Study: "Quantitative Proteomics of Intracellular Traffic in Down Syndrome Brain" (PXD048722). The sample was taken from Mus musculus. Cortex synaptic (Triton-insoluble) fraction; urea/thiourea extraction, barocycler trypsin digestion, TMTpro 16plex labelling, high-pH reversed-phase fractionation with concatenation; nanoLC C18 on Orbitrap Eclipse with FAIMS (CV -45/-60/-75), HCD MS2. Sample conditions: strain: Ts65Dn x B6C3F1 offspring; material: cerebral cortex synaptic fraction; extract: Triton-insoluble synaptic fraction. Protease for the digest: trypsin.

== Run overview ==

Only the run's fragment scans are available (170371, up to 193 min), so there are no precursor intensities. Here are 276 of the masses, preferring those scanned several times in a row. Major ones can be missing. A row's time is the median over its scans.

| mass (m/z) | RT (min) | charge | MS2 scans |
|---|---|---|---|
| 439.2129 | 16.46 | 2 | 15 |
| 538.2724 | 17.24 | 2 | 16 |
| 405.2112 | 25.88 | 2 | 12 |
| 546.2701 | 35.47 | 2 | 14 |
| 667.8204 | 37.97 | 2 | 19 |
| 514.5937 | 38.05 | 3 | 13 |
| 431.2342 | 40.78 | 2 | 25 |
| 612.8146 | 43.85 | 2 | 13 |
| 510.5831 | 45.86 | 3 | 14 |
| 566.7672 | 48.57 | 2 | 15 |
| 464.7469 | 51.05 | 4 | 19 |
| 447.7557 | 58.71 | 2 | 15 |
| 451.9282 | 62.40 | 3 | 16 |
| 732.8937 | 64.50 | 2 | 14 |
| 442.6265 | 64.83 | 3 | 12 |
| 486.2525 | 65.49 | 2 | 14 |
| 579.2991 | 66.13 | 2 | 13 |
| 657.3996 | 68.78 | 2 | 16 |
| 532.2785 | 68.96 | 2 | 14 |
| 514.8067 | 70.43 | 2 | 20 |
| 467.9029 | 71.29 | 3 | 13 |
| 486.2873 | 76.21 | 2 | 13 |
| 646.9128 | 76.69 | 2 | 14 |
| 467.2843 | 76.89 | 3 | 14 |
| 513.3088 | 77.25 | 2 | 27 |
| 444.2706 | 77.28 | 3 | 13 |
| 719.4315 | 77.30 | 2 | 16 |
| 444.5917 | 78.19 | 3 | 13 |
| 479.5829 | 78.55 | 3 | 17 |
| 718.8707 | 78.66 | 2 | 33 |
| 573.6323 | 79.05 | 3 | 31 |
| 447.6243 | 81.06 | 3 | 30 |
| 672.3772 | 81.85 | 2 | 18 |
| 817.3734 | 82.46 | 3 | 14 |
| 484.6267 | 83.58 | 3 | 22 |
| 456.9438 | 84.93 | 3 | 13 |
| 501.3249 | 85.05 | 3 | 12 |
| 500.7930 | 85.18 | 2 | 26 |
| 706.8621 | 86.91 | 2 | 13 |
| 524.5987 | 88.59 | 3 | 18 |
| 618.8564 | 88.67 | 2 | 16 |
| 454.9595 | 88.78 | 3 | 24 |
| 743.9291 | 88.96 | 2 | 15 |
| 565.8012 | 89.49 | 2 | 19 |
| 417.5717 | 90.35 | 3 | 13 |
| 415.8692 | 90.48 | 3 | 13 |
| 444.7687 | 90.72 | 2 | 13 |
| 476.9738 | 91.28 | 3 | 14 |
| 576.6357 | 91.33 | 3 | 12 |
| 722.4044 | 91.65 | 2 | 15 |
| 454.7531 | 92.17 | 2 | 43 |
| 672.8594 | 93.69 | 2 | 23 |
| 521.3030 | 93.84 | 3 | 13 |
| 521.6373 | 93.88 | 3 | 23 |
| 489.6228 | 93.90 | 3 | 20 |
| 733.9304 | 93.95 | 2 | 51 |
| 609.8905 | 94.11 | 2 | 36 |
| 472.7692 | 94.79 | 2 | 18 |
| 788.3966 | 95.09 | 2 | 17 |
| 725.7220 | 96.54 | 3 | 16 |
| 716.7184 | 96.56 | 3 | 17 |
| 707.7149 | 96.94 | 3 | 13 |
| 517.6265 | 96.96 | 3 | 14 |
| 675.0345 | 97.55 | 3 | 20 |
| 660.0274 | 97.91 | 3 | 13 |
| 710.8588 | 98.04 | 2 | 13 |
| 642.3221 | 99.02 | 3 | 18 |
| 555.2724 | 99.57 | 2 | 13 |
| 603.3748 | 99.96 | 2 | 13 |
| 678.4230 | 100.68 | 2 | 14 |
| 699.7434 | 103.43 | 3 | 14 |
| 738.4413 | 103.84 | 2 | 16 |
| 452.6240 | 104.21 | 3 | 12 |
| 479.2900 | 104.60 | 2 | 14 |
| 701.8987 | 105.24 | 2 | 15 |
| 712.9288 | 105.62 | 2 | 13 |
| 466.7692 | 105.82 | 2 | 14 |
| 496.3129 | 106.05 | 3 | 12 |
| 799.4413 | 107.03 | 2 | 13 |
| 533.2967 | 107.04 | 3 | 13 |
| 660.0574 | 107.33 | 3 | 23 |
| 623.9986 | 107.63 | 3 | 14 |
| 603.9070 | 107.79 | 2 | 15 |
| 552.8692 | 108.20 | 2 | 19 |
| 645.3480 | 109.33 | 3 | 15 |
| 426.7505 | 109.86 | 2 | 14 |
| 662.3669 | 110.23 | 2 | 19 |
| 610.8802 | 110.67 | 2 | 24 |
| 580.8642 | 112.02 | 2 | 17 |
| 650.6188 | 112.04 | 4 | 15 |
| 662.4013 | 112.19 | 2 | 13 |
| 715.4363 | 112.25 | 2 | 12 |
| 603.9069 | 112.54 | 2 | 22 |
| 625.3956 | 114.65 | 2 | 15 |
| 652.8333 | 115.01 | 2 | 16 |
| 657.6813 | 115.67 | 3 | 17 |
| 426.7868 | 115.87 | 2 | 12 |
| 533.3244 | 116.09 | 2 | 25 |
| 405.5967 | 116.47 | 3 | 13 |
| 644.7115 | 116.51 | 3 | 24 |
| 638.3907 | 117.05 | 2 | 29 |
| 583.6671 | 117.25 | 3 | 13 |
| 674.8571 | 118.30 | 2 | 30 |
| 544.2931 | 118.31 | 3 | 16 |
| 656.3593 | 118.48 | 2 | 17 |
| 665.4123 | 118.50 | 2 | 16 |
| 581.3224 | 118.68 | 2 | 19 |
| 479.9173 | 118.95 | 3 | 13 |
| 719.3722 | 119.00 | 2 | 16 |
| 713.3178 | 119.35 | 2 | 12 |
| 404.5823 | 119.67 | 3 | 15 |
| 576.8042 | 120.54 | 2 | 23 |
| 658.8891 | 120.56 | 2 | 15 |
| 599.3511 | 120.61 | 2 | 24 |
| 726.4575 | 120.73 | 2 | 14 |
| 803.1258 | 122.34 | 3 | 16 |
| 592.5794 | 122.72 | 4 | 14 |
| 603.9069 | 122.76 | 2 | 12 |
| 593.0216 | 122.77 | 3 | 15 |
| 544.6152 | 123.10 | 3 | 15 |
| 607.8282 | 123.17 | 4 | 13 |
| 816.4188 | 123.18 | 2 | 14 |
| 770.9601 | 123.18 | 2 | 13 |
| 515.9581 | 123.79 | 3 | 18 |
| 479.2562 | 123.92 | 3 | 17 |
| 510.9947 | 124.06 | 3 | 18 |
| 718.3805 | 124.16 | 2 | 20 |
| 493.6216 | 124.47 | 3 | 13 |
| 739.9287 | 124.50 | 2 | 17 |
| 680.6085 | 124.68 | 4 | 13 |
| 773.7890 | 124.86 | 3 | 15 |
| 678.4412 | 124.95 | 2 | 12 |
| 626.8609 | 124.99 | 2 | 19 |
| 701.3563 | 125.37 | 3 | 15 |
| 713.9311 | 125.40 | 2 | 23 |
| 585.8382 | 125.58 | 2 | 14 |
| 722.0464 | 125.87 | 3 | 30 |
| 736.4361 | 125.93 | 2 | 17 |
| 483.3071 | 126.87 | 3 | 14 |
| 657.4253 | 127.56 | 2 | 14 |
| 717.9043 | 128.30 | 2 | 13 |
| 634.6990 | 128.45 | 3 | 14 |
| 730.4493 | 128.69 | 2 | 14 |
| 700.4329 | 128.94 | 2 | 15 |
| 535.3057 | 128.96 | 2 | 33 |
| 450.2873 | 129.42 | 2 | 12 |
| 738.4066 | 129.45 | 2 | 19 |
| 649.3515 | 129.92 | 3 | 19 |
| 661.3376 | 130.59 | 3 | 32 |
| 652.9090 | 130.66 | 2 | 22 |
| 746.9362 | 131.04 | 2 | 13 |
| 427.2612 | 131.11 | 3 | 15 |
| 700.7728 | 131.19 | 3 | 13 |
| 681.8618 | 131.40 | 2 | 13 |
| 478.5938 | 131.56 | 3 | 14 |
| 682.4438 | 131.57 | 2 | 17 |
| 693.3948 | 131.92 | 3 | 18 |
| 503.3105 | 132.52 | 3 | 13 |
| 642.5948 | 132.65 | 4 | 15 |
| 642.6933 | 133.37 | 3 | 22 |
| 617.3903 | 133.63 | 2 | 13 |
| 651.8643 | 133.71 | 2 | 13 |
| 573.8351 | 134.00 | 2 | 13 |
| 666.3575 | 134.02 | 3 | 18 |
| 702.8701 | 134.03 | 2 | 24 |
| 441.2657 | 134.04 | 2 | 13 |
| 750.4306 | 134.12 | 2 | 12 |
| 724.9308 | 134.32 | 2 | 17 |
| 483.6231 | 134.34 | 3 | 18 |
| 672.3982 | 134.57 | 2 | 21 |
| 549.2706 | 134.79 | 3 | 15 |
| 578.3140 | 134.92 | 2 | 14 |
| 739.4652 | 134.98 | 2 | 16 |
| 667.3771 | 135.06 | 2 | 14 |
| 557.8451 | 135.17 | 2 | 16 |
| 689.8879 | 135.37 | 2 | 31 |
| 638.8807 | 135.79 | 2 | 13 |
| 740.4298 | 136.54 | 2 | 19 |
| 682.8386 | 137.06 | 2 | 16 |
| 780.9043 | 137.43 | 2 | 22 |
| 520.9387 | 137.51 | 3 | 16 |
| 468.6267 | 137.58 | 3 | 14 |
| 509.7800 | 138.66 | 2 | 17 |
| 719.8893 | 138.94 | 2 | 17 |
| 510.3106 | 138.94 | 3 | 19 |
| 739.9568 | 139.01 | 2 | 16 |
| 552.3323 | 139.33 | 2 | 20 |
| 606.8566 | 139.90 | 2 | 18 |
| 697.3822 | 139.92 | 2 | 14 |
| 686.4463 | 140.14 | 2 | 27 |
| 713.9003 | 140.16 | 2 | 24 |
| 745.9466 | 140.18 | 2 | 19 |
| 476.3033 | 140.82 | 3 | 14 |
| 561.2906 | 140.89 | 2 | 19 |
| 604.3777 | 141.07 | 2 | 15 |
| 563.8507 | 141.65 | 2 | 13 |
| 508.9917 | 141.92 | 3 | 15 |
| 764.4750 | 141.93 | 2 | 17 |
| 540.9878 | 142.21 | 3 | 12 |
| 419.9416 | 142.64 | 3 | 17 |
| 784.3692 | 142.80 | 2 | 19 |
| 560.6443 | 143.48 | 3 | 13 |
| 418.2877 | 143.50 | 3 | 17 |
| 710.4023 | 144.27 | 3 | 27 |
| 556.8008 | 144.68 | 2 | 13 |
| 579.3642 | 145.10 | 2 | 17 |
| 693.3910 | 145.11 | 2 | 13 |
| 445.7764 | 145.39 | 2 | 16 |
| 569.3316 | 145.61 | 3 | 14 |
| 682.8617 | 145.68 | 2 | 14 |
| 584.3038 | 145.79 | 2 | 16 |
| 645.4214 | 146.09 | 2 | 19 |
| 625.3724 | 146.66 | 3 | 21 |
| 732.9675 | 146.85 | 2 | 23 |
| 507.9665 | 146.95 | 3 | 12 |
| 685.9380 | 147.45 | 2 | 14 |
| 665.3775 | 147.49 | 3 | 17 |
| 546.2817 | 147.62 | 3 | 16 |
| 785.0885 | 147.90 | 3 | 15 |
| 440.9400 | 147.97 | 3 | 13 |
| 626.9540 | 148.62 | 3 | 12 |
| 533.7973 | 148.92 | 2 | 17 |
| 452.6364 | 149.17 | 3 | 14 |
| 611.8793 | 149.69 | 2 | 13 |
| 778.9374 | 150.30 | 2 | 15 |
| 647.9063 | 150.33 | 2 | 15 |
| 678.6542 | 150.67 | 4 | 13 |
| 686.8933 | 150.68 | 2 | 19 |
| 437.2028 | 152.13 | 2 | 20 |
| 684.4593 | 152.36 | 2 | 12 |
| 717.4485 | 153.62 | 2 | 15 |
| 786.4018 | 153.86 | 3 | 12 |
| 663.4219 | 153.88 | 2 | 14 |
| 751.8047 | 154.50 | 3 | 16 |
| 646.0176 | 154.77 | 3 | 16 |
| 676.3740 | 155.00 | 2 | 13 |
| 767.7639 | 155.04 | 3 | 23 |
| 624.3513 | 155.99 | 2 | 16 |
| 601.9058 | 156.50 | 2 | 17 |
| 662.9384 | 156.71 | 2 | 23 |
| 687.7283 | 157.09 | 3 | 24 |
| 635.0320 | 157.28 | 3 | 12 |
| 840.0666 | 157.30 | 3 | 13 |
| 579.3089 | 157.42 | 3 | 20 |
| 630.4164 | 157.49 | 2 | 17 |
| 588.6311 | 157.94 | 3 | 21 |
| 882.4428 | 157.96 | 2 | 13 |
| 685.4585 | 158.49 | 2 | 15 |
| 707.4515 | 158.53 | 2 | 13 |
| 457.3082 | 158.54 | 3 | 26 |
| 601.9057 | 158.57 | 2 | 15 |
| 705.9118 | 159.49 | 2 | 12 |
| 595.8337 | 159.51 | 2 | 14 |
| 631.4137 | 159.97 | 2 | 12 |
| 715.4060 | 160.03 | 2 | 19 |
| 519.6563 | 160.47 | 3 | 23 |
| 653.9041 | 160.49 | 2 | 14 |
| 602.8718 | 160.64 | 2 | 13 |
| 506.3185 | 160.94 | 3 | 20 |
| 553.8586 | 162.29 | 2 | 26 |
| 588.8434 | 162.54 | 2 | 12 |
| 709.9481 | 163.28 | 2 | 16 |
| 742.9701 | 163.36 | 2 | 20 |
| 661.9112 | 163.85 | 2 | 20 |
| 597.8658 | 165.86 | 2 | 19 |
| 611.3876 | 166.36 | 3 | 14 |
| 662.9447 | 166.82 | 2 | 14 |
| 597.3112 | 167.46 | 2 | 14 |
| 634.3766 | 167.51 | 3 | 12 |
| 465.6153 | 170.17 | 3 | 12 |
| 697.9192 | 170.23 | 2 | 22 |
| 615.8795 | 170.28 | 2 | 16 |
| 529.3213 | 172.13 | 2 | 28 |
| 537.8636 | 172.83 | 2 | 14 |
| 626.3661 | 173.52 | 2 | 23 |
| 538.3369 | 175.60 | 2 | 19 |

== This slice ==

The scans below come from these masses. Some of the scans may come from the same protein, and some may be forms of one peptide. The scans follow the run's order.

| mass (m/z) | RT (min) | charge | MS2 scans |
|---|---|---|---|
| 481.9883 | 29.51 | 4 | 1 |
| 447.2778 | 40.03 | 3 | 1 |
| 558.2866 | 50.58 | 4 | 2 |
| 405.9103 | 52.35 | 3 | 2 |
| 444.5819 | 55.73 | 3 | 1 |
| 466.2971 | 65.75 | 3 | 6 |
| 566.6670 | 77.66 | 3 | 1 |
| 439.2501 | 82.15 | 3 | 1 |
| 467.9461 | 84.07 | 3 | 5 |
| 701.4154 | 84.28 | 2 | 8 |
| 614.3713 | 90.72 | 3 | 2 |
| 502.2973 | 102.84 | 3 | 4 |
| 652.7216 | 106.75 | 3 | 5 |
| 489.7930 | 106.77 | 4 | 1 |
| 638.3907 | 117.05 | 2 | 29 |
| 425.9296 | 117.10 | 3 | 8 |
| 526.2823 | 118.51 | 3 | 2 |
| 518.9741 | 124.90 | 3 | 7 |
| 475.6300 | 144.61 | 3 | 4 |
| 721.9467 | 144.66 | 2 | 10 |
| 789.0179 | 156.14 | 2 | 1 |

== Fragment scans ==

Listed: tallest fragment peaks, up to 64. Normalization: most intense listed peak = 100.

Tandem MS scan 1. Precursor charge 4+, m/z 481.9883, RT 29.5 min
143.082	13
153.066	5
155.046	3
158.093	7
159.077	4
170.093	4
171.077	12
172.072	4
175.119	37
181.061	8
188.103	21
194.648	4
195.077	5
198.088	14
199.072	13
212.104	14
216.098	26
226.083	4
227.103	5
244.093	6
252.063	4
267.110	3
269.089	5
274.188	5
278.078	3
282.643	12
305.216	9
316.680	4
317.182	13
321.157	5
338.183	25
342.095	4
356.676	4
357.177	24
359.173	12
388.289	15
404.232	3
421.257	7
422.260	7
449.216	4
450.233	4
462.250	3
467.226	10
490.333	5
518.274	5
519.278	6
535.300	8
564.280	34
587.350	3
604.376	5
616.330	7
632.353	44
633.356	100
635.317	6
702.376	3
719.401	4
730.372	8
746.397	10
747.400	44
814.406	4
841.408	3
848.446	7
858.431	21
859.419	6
Ions assigned: y1 175.119; y2 338.183; y3 467.226; y4 564.280; y4++ 282.643; y5 635.317; b2 172.072; b3 604.376; b4 719.401; y1-NH3 158.093; y2-NH3 321.157; y3-H2O 449.216; b2-NH3 155.046; b3-NH3 587.350; b4-NH3 702.376; tag ion 305.216
Candidate sequences:
1) NGK[TMTpro]DQDAEQAPEYR 99%
Protein: Myelin-oligodendrocyte glycoprotein (Mog, Q61885)

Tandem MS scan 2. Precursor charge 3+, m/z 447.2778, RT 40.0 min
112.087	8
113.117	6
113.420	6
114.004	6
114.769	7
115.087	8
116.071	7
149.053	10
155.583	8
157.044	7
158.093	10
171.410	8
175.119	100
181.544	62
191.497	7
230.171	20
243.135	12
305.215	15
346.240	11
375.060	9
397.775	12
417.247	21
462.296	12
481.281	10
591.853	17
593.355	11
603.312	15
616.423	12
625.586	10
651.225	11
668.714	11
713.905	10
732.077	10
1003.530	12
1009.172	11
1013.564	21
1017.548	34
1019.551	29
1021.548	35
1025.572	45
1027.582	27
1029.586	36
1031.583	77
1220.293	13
Ions assigned: no assignments
Candidate sequences: unknown

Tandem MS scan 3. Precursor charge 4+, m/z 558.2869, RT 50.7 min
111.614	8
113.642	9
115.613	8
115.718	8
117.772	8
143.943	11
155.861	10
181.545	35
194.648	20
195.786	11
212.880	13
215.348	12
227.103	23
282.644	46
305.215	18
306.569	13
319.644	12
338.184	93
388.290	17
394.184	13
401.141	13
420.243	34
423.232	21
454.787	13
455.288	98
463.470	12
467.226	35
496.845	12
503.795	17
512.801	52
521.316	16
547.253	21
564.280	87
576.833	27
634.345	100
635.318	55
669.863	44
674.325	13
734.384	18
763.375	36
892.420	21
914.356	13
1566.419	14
Compared with scan 1, the neutral mass is about 305.19 Da heavier. The peaks in common include scan 1's y2, y3, y4, y4++ and y5.
Ions assigned: y2 338.184; y3 467.226; y4 564.280; y4++ 282.644; y5 635.318; y6 763.375; y7 892.420; b1 420.243; b3++ 455.288; b4++ 512.801; b5++ 576.833; b6++ 634.345; b7++ 669.863; b8++ 734.384; y4-NH3 547.253; b4-H2O++ 503.795; int PE 227.103; tag ion 305.215
Candidate sequences:
1) [TMTpro]-N[Deamidated]GK[TMTpro]DQDAEQAPEYR 99%
Protein: Myelin-oligodendrocyte glycoprotein (Mog, Q61885)

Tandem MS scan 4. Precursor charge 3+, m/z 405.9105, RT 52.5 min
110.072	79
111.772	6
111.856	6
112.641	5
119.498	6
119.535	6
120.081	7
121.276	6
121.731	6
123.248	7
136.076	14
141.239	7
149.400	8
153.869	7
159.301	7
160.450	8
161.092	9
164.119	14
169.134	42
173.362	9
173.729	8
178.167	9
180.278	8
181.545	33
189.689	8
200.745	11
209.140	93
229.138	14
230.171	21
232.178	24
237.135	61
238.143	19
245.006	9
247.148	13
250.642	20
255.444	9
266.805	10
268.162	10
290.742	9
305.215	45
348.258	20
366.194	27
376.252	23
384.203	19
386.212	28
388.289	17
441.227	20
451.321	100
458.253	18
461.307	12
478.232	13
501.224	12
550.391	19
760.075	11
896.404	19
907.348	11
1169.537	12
Ions assigned: y1 451.321; y2 550.391; b2 237.135; b3 384.203; b4 441.227; b3-H2O 366.194; a2 209.140; H immonium 110.072; F immonium 120.081; tag ion 305.215
Candidate sequences:
1) HVFGQPVK[TMTpro] 98%
Protein: Coronin-1B (Coro1b, Q9WUM3)

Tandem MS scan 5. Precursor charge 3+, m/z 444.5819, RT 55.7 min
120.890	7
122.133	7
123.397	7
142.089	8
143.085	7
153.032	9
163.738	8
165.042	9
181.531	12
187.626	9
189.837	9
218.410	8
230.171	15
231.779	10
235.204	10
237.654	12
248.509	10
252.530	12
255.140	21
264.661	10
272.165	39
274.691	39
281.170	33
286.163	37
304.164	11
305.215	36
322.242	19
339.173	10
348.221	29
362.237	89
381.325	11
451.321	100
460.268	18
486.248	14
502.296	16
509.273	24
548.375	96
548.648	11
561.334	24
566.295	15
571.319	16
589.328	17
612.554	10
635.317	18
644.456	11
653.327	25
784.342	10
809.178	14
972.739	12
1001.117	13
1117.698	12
Ions assigned: y1 451.321; y2 548.375; y2++ 274.691; b1 362.237; b2 509.273; b3 566.295; b4 653.327; b3-CH4SO 502.296; b4-CH4SO 589.328; b4-H2O 635.317; tag ion 305.215
Candidate sequences:
1) [TMTpro]-GM[Oxidation]GSMPK[TMTpro] 99%
Protein: Coronin-1B (Coro1b, Q9WUM3)

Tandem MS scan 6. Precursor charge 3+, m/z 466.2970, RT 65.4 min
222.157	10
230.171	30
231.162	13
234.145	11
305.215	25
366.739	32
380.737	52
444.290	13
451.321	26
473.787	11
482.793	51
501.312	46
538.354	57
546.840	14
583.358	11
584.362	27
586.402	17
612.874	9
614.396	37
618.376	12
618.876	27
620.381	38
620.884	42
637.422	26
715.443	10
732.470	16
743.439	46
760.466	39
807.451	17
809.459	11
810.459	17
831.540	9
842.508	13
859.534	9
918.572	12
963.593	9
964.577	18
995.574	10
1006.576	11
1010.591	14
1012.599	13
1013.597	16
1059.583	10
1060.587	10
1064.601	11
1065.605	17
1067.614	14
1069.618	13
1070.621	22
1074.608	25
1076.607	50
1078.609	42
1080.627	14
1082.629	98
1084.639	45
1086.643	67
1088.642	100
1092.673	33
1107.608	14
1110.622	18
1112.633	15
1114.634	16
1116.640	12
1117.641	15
Ions assigned: y1 451.321; y2 538.354; y3 637.422; b1++ 231.162; b4 760.466; b4++ 380.737; b5 859.534; b6++ 473.787; b2-NH3 501.312; b3-NH3 614.396; b4-NH3 743.439; b5-NH3 842.508; a4 732.470; a5 831.540; tag ion 305.215
Candidate sequences:
1) [TMTpro]-RGLEVSK[TMTpro] 98%
Protein: Coronin-1B (Coro1b, Q9WUM3)

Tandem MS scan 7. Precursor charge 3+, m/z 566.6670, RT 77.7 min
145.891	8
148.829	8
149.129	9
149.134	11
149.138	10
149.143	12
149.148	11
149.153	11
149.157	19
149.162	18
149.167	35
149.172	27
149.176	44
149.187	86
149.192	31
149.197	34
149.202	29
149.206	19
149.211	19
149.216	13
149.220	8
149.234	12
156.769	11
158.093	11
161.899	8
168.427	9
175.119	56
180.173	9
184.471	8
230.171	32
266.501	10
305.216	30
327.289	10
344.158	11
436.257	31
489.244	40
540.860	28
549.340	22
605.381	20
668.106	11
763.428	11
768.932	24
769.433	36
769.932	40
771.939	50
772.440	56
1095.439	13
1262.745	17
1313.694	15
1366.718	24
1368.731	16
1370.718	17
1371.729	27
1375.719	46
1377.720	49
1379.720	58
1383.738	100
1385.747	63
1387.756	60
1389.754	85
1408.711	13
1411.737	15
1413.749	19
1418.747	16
Ions assigned: y1 175.119; y4 489.244; y8 1262.745; b1 436.257; b2 549.340; b4++ 540.860; b5++ 605.381; y1-NH3 158.093; y3-NH3 344.158; tag ion 305.216
Candidate sequences:
1) [TMTpro]-MLVK[TMTpro]EQGER 90%
Protein: Coronin-1B (Coro1b, Q9WUM3)

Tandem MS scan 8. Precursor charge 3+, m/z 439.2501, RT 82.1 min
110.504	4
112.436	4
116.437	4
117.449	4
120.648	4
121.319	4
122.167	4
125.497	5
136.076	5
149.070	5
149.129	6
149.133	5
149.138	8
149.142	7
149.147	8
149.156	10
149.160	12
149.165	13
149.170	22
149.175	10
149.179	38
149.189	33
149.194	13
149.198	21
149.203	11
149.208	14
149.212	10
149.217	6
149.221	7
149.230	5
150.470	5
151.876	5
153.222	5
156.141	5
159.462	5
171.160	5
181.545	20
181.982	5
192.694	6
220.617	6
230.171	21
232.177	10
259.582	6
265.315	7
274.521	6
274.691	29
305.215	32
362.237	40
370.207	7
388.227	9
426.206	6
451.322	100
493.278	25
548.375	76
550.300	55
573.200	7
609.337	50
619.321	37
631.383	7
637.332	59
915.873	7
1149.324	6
Relative to scan 5, this peptide measures about 16.00 Da lighter. Shared peaks include that scan's b1, y1, y2 and y2++. Shifted by that mass: scan 5's b2 to 493.278, b3 to 550.300, b4 to 637.332.
Ions assigned: y1 451.322; y2 548.375; y2++ 274.691; b1 362.237; b2 493.278; b3 550.300; b4 637.332; b4-H2O 619.321; a4 609.337; tag ion 305.215
Candidate sequences:
1) [TMTpro]-GMGSMPK[TMTpro] 99%
Protein: Coronin-1B (Coro1b, Q9WUM3)

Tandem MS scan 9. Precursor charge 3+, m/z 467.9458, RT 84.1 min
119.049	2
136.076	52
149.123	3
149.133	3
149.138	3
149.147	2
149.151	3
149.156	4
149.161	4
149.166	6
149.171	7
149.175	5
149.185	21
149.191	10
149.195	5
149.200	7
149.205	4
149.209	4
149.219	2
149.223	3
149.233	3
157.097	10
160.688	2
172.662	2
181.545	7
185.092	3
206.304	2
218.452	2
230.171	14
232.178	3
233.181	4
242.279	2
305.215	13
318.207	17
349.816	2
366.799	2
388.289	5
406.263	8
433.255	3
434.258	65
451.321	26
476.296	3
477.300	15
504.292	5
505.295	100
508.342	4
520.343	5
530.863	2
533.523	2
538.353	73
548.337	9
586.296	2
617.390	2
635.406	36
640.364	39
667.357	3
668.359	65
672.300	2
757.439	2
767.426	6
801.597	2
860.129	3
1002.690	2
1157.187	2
Ions assigned: y1 451.321; y2 538.353; y3 635.406; y3++ 318.207; b1 434.258; b2 505.295; b3 668.359; b4 767.426; y2-H2O 520.343; y3-H2O 617.390; a1 406.263; a2 477.300; a3 640.364; int PS-CO 157.097; int PS 185.092; Y immonium 136.076; tag ion 305.215
Candidate sequences:
1) [TMTpro]-EAYVPSK[TMTpro] 99%
Protein: Coronin-1B (Coro1b, Q9WUM3)

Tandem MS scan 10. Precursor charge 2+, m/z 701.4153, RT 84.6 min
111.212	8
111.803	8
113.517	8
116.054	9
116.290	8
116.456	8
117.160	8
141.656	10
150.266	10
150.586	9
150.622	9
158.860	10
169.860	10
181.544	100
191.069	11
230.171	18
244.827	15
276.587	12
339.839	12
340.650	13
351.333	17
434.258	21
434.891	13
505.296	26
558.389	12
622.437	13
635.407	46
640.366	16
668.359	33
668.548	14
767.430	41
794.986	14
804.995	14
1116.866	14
Same neutral mass as scan 9, in a different charge state. Shared peaks include scan 9's b1, b2, b3, b4 and y3.
Ions assigned: y3 635.407; b1 434.258; b2 505.296; b3 668.359; b4 767.430; a3 640.366
Candidate sequences:
1) [TMTpro]-EAYVPSK[TMTpro] 95%
Protein: Coronin-1B (Coro1b, Q9WUM3)

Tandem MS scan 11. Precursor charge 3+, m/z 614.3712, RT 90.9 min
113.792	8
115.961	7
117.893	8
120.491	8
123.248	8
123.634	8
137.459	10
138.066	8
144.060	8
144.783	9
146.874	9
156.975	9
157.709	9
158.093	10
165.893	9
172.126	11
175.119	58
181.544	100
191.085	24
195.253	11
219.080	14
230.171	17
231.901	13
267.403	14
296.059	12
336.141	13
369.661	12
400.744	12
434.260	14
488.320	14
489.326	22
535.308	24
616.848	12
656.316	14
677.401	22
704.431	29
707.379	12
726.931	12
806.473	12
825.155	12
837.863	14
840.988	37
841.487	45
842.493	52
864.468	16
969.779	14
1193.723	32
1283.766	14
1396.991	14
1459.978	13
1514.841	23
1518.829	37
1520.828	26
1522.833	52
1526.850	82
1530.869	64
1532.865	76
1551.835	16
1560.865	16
Ions assigned: y1 175.119; y4 488.320; y6++ 489.326; y8 1193.723; y10++ 704.431; b1 434.260; b2 535.308; b5 864.468; b7++ 677.401; b8++ 726.931; y1-NH3 158.093
Candidate sequences:
1) [TMTpro]-ETISEGK[TMTpro]VTLR 99%
Protein: Myelin-oligodendrocyte glycoprotein (Mog, Q61885)

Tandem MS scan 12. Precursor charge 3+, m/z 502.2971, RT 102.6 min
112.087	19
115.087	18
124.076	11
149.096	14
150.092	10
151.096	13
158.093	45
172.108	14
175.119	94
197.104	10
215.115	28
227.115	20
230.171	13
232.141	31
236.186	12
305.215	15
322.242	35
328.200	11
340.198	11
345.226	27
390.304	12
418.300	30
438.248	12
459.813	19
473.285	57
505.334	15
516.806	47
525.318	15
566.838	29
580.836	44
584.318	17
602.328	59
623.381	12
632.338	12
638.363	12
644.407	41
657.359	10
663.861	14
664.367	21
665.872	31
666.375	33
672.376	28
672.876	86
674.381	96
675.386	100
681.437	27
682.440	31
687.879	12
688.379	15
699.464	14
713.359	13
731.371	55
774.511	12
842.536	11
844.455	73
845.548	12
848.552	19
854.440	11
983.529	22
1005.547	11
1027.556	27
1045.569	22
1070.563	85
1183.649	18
Ions assigned: y1 175.119; y2 232.141; y3 345.226; y4 473.285; y5 602.328; y6 731.371; y7 844.455; b1 418.300; b2 505.334; b4 774.511; b6++ 516.806; b7++ 580.836; y1-NH3 158.093; y2-NH3 215.115; y3-NH3 328.200; y5-H2O 584.318; y6-H2O 713.359; y8-NH3 983.529; y9-NH3 1070.563; b3-NH3 644.407; a1 390.304; R-NH3 immonium 112.087; tag ion 305.215
Candidate sequences:
1) [TMTpro]-ISRLEEQLGR 99%
Protein: Coronin-1B (Coro1b, Q9WUM3)

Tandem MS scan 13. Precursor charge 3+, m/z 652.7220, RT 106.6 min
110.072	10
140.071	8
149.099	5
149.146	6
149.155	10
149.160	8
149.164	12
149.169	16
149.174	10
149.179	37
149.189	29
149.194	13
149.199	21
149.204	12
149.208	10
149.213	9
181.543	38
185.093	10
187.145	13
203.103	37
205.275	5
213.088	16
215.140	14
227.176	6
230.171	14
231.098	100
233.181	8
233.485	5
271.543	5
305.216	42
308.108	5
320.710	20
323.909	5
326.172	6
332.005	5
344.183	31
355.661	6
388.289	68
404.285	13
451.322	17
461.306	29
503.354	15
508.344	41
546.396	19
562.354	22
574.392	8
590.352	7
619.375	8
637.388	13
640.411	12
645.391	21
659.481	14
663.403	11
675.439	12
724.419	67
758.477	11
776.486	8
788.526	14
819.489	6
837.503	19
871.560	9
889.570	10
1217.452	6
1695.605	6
Ions assigned: y1 451.322; y2 508.344; y3 637.388; y4 724.419; y5 837.503; b2 231.098; b3 344.183; b5 889.570; y3-H2O 619.375; y5-H2O 819.489; b2-H2O 213.088; b3-H2O 326.172; b5-H2O 871.560; a2 203.103; int K[TMTpro]ET-H2O 645.391; int LLK[TMTpro] 659.481; int K[TMTpro]ET 663.403; int LK[TMTpro]E 675.439; int LK[TMTpro]ET 776.486; int ELLK[TMTpro] 788.526; tag ion 305.216
Candidate sequences:
1) TELLK[TMTpro]ETISEGK[TMTpro] 98%
Protein: Myelin-oligodendrocyte glycoprotein (Mog, Q61885)

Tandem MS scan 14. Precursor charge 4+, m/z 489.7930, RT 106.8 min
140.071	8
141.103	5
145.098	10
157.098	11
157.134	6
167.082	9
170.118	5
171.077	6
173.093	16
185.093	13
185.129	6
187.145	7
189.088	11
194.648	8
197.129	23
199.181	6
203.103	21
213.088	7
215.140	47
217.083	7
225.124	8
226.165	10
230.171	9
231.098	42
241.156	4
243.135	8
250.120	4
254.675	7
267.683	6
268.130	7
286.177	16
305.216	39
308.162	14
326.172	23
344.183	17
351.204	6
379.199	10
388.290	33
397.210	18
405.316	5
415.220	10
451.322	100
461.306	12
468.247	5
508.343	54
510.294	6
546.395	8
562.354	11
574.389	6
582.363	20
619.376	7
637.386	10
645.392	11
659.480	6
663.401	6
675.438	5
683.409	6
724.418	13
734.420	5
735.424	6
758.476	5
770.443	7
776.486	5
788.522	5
The same neutral mass as scan 13, at another charge and at about the same time. The peaks in common include that scan's b2, b3, y1, y2, y3 and y4.
Ions assigned: y1 451.322; y1++ 226.165; y2 508.343; y2++ 254.675; y3 637.386; y4 724.418; b2 231.098; b3 344.183; y3-H2O 619.376; b2-H2O 213.088; b3-H2O 326.172; a2 203.103; int K[TMTpro]ET-H2O 645.392; int LLK[TMTpro] 659.480; int K[TMTpro]ET 663.401; int LK[TMTpro]E 675.438; int LK[TMTpro]ET 776.486; int ELLK[TMTpro] 788.522; tag ion 305.216
Candidate sequences:
1) TELLK[TMTpro]ETISEGK[TMTpro] 99%
Protein: Myelin-oligodendrocyte glycoprotein (Mog, Q61885)

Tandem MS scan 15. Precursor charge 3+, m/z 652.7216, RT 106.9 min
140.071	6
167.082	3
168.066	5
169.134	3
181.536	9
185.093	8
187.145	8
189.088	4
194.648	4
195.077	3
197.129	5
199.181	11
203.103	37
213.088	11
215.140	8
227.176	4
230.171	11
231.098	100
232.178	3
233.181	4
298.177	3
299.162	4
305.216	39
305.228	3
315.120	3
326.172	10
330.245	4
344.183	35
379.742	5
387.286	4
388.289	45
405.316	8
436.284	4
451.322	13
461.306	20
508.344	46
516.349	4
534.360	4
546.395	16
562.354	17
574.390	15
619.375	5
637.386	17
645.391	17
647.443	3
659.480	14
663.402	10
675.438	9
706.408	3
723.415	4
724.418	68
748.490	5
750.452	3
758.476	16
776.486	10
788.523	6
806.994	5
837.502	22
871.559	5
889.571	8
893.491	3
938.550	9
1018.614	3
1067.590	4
Same neutral mass as scan 14, at another charge and at about the same time. Recurring here: scan 14's b2, b3, y1, y2, y3 and y4.
Ions assigned: y1 451.322; y2 508.344; y3 637.386; y4 724.418; y5 837.502; y6 938.550; y7 1067.590; y8++ 750.452; y9++ 806.994; b2 231.098; b3 344.183; b5 889.571; b6 1018.614; y3-H2O 619.375; y4-H2O 706.408; b2-H2O 213.088; b3-H2O 326.172; b5-H2O 871.559; b5-H2O++ 436.284; a2 203.103; int TI-CO 187.145; int TI-H2O 197.129; int LL-CO 199.181; int TI 215.140; int LL 227.176; int K[TMTpro]E-CO 534.360; int LK[TMTpro] 546.395; int K[TMTpro]E 562.354; int K[TMTpro]ET-H2O 645.391; int LLK[TMTpro] 659.480; int K[TMTpro]ET 663.402; int LK[TMTpro]E 675.438; int LK[TMTpro]ET 776.486; int ELLK[TMTpro] 788.523; tag ion 305.216
Candidate sequences:
1) TELLK[TMTpro]ETISEGK[TMTpro] 99%
Protein: Myelin-oligodendrocyte glycoprotein (Mog, Q61885)

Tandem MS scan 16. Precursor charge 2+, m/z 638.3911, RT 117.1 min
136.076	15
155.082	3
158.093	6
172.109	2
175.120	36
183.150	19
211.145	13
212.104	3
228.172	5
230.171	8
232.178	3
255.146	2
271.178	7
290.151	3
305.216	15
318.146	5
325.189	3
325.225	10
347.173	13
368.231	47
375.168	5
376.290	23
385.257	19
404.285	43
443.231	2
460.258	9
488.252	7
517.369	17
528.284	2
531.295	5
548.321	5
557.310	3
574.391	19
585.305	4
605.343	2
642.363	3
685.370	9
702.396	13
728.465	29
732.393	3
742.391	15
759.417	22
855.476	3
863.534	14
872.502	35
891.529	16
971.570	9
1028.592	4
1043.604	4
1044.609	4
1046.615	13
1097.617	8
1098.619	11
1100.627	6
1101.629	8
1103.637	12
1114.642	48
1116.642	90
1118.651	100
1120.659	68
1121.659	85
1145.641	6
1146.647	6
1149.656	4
Ions assigned: y1 175.120; y3 385.257; y4 548.321; y5 605.343; y6 702.396; y7 759.417; y8 872.502; b1 404.285; b2 517.369; b3 574.391; b5 728.465; b6 891.529; y1-NH3 158.093; y2-NH3 271.178; y3-NH3 368.231; y4-NH3 531.295; y6-NH3 685.370; y7-NH3 742.391; y8-NH3 855.476; a1 376.290; a6 863.534; int GPG 212.104; int PGY 318.146; int IGPG 325.189; int GPGY 375.168; int PGYPI 528.284; Y immonium 136.076; tag ion 305.216
Candidate sequences:
1) [TMTpro]-VIGPGYPIR 99%
Protein: Myelin-oligodendrocyte glycoprotein (Mog, Q61885)

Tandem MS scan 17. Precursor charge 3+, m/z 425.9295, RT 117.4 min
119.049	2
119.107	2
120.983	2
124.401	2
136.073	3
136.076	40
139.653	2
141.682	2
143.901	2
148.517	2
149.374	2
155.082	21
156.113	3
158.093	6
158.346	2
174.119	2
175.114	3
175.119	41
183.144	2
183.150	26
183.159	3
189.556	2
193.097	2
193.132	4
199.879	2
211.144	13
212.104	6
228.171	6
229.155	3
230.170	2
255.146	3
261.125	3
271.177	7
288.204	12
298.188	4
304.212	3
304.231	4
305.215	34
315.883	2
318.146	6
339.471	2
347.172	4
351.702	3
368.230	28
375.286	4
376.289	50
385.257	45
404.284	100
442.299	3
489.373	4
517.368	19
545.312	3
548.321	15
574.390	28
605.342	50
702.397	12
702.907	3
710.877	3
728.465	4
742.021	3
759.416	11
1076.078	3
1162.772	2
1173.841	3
Same neutral mass as scan 16, at another charge and at about the same time. Shared peaks include that scan's b3, b5, y1, y3, y4, y5, y6 and y7.
Ions assigned: y1 175.119; y2 288.204; y3 385.257; y3++ 193.132; y4 548.321; y5 605.342; y6 702.397; y6++ 351.702; y7 759.416; b1 404.284; b2 517.368; b3 574.390; b5 728.465; y1-NH3 158.093; y2-NH3 271.177; y3-NH3 368.230; a1 376.289; a2 489.373; int GP 155.082; int PI-CO 183.150; int PI 211.144; int GPG 212.104; int YP 261.125; int PGY 318.146; Y immonium 136.076; tag ion 305.215
Candidate sequences:
1) [TMTpro]-VIGPGYPIR 99%
Protein: Myelin-oligodendrocyte glycoprotein (Mog, Q61885)

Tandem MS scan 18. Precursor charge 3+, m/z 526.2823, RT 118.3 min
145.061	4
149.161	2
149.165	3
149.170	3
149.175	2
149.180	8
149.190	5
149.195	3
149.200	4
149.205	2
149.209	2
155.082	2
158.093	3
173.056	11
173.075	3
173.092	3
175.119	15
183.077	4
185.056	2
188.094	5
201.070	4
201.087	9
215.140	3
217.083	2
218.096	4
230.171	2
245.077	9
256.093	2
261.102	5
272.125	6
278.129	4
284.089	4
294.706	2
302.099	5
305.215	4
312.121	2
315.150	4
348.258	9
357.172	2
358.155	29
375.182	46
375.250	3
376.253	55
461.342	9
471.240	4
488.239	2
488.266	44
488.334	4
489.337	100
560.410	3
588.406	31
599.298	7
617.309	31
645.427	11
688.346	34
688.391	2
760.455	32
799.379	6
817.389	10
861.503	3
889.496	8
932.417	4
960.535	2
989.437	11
Ions assigned: y1 175.119; y2 278.129; y3 375.182; y3++ 188.094; y4 488.266; y5 617.309; y6 688.346; y7 817.389; y8 932.417; y9 989.437; b1 376.253; b2 489.337; b3 588.406; b4 645.427; b5 760.455; b6 889.496; b7 960.535; y1-NH3 158.093; y2-NH3 261.102; y3-H2O 357.172; y3-NH3 358.155; y4-NH3 471.240; y5-H2O 599.298; y7-H2O 799.379; a1 348.258; a2 461.342; a3 560.410; a6 861.503; int GD-CO 145.061; int GD 173.056; int PC-CO 173.075; int EA-CO 173.092; int EA-H2O 183.077; int PC 201.070; int EA 201.087; int DE-CO 217.083; int DE 245.077; int VGD 272.125; int GDE-H2O 284.089; int GDE 302.099; tag ion 305.215
Candidate sequences:
1) [TMTpro]-ALVGDEAELPCR 99%
Protein: Myelin-oligodendrocyte glycoprotein (Mog, Q61885)

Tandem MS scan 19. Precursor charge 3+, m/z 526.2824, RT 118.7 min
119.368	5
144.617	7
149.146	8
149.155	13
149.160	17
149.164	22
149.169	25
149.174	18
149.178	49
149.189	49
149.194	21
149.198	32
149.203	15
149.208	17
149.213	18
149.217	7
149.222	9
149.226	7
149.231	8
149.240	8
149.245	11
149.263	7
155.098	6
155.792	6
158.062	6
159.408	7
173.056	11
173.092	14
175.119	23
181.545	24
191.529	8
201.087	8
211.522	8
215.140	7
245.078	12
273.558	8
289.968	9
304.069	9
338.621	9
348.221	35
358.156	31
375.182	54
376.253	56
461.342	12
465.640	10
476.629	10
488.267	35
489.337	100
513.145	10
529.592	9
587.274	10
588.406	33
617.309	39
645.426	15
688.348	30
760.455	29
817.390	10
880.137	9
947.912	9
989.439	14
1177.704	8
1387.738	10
The same precursor as scan 18 and at about the same time. The peaks in common include scan 18's b5, y1, y3, y4, y5, y6, y7 and y9.
Ions assigned: y1 175.119; y3 375.182; y4 488.267; y5 617.309; y6 688.348; y7 817.390; y9 989.439; b1 376.253; b2 489.337; b3 588.406; b4 645.426; b5 760.455; y3-NH3 358.156; a2 461.342; int GD 173.056; int EA-CO 173.092; int EA 201.087; int DE 245.078
Candidate sequences:
1) [TMTpro]-ALVGDEAELPCR 99%
Protein: Myelin-oligodendrocyte glycoprotein (Mog, Q61885)

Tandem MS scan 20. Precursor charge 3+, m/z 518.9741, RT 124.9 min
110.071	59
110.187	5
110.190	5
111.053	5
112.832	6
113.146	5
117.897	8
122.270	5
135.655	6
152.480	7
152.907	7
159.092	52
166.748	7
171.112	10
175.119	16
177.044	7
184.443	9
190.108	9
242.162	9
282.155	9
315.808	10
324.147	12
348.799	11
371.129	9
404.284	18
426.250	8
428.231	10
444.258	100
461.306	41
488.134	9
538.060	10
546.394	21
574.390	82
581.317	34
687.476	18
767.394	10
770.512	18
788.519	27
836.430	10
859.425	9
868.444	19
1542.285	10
Ions assigned: y1 175.119; y4 444.258; y5 581.317; y6 767.394; y7 868.444; b1 404.284; b2 461.306; b3 574.390; b4 687.476; b5 788.519; y4-H2O 426.250; y5-H2O++ 282.155; b5-H2O 770.512; a3 546.394; int GI 171.112; int WH 324.147; H immonium 110.071; W immonium 159.092
Candidate sequences:
1) [TMTpro]-VGIITWHPTAR 99%
Protein: Coronin-1B (Coro1b, Q9WUM3)

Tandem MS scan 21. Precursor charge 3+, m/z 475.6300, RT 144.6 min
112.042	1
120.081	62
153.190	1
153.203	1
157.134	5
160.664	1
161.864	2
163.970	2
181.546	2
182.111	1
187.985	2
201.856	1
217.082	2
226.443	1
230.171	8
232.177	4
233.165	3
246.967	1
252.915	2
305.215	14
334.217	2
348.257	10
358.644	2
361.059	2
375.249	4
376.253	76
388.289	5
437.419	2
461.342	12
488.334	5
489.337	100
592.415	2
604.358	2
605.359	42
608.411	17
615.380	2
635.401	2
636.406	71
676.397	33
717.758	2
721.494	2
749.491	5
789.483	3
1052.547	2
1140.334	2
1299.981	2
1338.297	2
Ions assigned: y3 605.359; y4 676.397; y5 789.483; b1 376.253; b2 489.337; b3 636.406; b4 749.491; a1 348.257; a2 461.342; a3 608.411; a4 721.494; F immonium 120.081; tag ion 305.215
Candidate sequences:
1) [TMTpro]-AIFLAD[Dehydrated]GK[TMTpro] 90%
Protein: Coronin-1B (Coro1b, Q9WUM3)

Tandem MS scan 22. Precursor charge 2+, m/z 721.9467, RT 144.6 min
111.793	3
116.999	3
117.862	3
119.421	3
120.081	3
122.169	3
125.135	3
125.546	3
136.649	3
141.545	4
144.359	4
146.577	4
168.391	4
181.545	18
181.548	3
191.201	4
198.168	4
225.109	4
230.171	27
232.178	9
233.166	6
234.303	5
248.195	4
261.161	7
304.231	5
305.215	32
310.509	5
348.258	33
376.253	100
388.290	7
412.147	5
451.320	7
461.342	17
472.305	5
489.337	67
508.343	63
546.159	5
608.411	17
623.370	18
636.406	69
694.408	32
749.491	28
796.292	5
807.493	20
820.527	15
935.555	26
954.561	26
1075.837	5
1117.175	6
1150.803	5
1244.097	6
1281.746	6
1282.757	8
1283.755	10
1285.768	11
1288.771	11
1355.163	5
Relative to scan 21, this peptide measures about 18.01 Da heavier. The peaks in common include scan 21's b1, b2, b3 and b4. Moved by the same mass: that scan's y3 to 623.370, y4 to 694.408, y5 to 807.493.
Ions assigned: y1 451.320; y2 508.343; y3 623.370; y4 694.408; y5 807.493; y6 954.561; b1 376.253; b2 489.337; b3 636.406; b4 749.491; b5 820.527; b6 935.555; a1 348.258; a2 461.342; a3 608.411; int IF-CO 233.166; int IF 261.161; F immonium 120.081; tag ion 305.215
Candidate sequences:
1) [TMTpro]-AIFLADGK[TMTpro] 99%
Protein: Coronin-1B (Coro1b, Q9WUM3)

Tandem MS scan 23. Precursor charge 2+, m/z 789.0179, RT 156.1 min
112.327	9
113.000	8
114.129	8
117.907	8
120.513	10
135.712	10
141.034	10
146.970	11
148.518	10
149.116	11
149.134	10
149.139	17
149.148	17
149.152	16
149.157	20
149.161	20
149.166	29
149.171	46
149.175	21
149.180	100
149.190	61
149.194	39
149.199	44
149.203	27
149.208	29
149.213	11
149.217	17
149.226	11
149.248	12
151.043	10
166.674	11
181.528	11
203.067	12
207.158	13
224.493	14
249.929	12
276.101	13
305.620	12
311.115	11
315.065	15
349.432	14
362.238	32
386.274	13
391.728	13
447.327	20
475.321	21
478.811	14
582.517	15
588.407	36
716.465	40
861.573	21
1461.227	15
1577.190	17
Ions assigned: y5 861.573; b1 362.238; b2 475.321; b3 588.407; b4 716.465; a2 447.327
Candidate sequences:
1) [TMTpro]-GILQPTLK[TMTpro]V 95%
Protein: Phosphatidate cytidylyltransferase 1 (Cds1, P98191)

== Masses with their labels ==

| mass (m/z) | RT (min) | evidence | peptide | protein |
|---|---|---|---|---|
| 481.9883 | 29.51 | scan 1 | NGK[TMTpro]DQDAEQAPEYR | Mog |
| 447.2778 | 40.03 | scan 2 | no label | - |
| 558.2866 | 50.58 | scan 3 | [TMTpro]-N[Deamidated]GK[TMTpro]DQDAEQAPEYR | Mog |
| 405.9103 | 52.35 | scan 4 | HVFGQPVK[TMTpro] | Coro1b |
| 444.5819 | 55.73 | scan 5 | [TMTpro]-GM[Oxidation]GSMPK[TMTpro] | Coro1b |
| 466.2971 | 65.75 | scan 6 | [TMTpro]-RGLEVSK[TMTpro] | Coro1b |
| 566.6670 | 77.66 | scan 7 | [TMTpro]-MLVK[TMTpro]EQGER | Coro1b |
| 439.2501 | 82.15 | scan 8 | [TMTpro]-GMGSMPK[TMTpro] | Coro1b |
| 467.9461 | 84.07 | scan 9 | [TMTpro]-EAYVPSK[TMTpro] | Coro1b |
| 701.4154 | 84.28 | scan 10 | [TMTpro]-EAYVPSK[TMTpro] | Coro1b |
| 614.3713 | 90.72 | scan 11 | [TMTpro]-ETISEGK[TMTpro]VTLR | Mog |
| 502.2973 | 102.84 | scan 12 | [TMTpro]-ISRLEEQLGR | Coro1b |
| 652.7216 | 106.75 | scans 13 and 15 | TELLK[TMTpro]ETISEGK[TMTpro] | Mog |
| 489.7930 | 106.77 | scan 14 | TELLK[TMTpro]ETISEGK[TMTpro] | Mog |
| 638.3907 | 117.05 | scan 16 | [TMTpro]-VIGPGYPIR | Mog |
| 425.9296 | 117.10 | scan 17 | [TMTpro]-VIGPGYPIR | Mog |
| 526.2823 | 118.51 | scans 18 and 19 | [TMTpro]-ALVGDEAELPCR | Mog |
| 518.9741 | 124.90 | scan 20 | [TMTpro]-VGIITWHPTAR | Coro1b |
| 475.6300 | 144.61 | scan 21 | [TMTpro]-AIFLAD[Dehydrated]GK[TMTpro] | Coro1b |
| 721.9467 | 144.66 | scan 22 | [TMTpro]-AIFLADGK[TMTpro] | Coro1b |
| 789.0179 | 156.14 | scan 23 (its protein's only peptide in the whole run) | [TMTpro]-GILQPTLK[TMTpro]V | Cds1 (rests on one peptide) |

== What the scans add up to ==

- Scans 1, 3, 11, 13, 14, 15, 16, 17, 18 and 19: 5 peptides of Myelin-oligodendrocyte glycoprotein (Mog, Q61885). These scans cover residues 33-53, 81-94 and 97-112 of its 246 residues.
- Scans 4, 5, 6, 7, 8, 9, 10, 12, 20, 21 and 22: 8 peptides of Coronin-1B (Coro1b, Q9WUM3). These scans cover residues 14-21, 135-145, 226-233, 318-331, 394-400 and 460-478 of its 484 residues.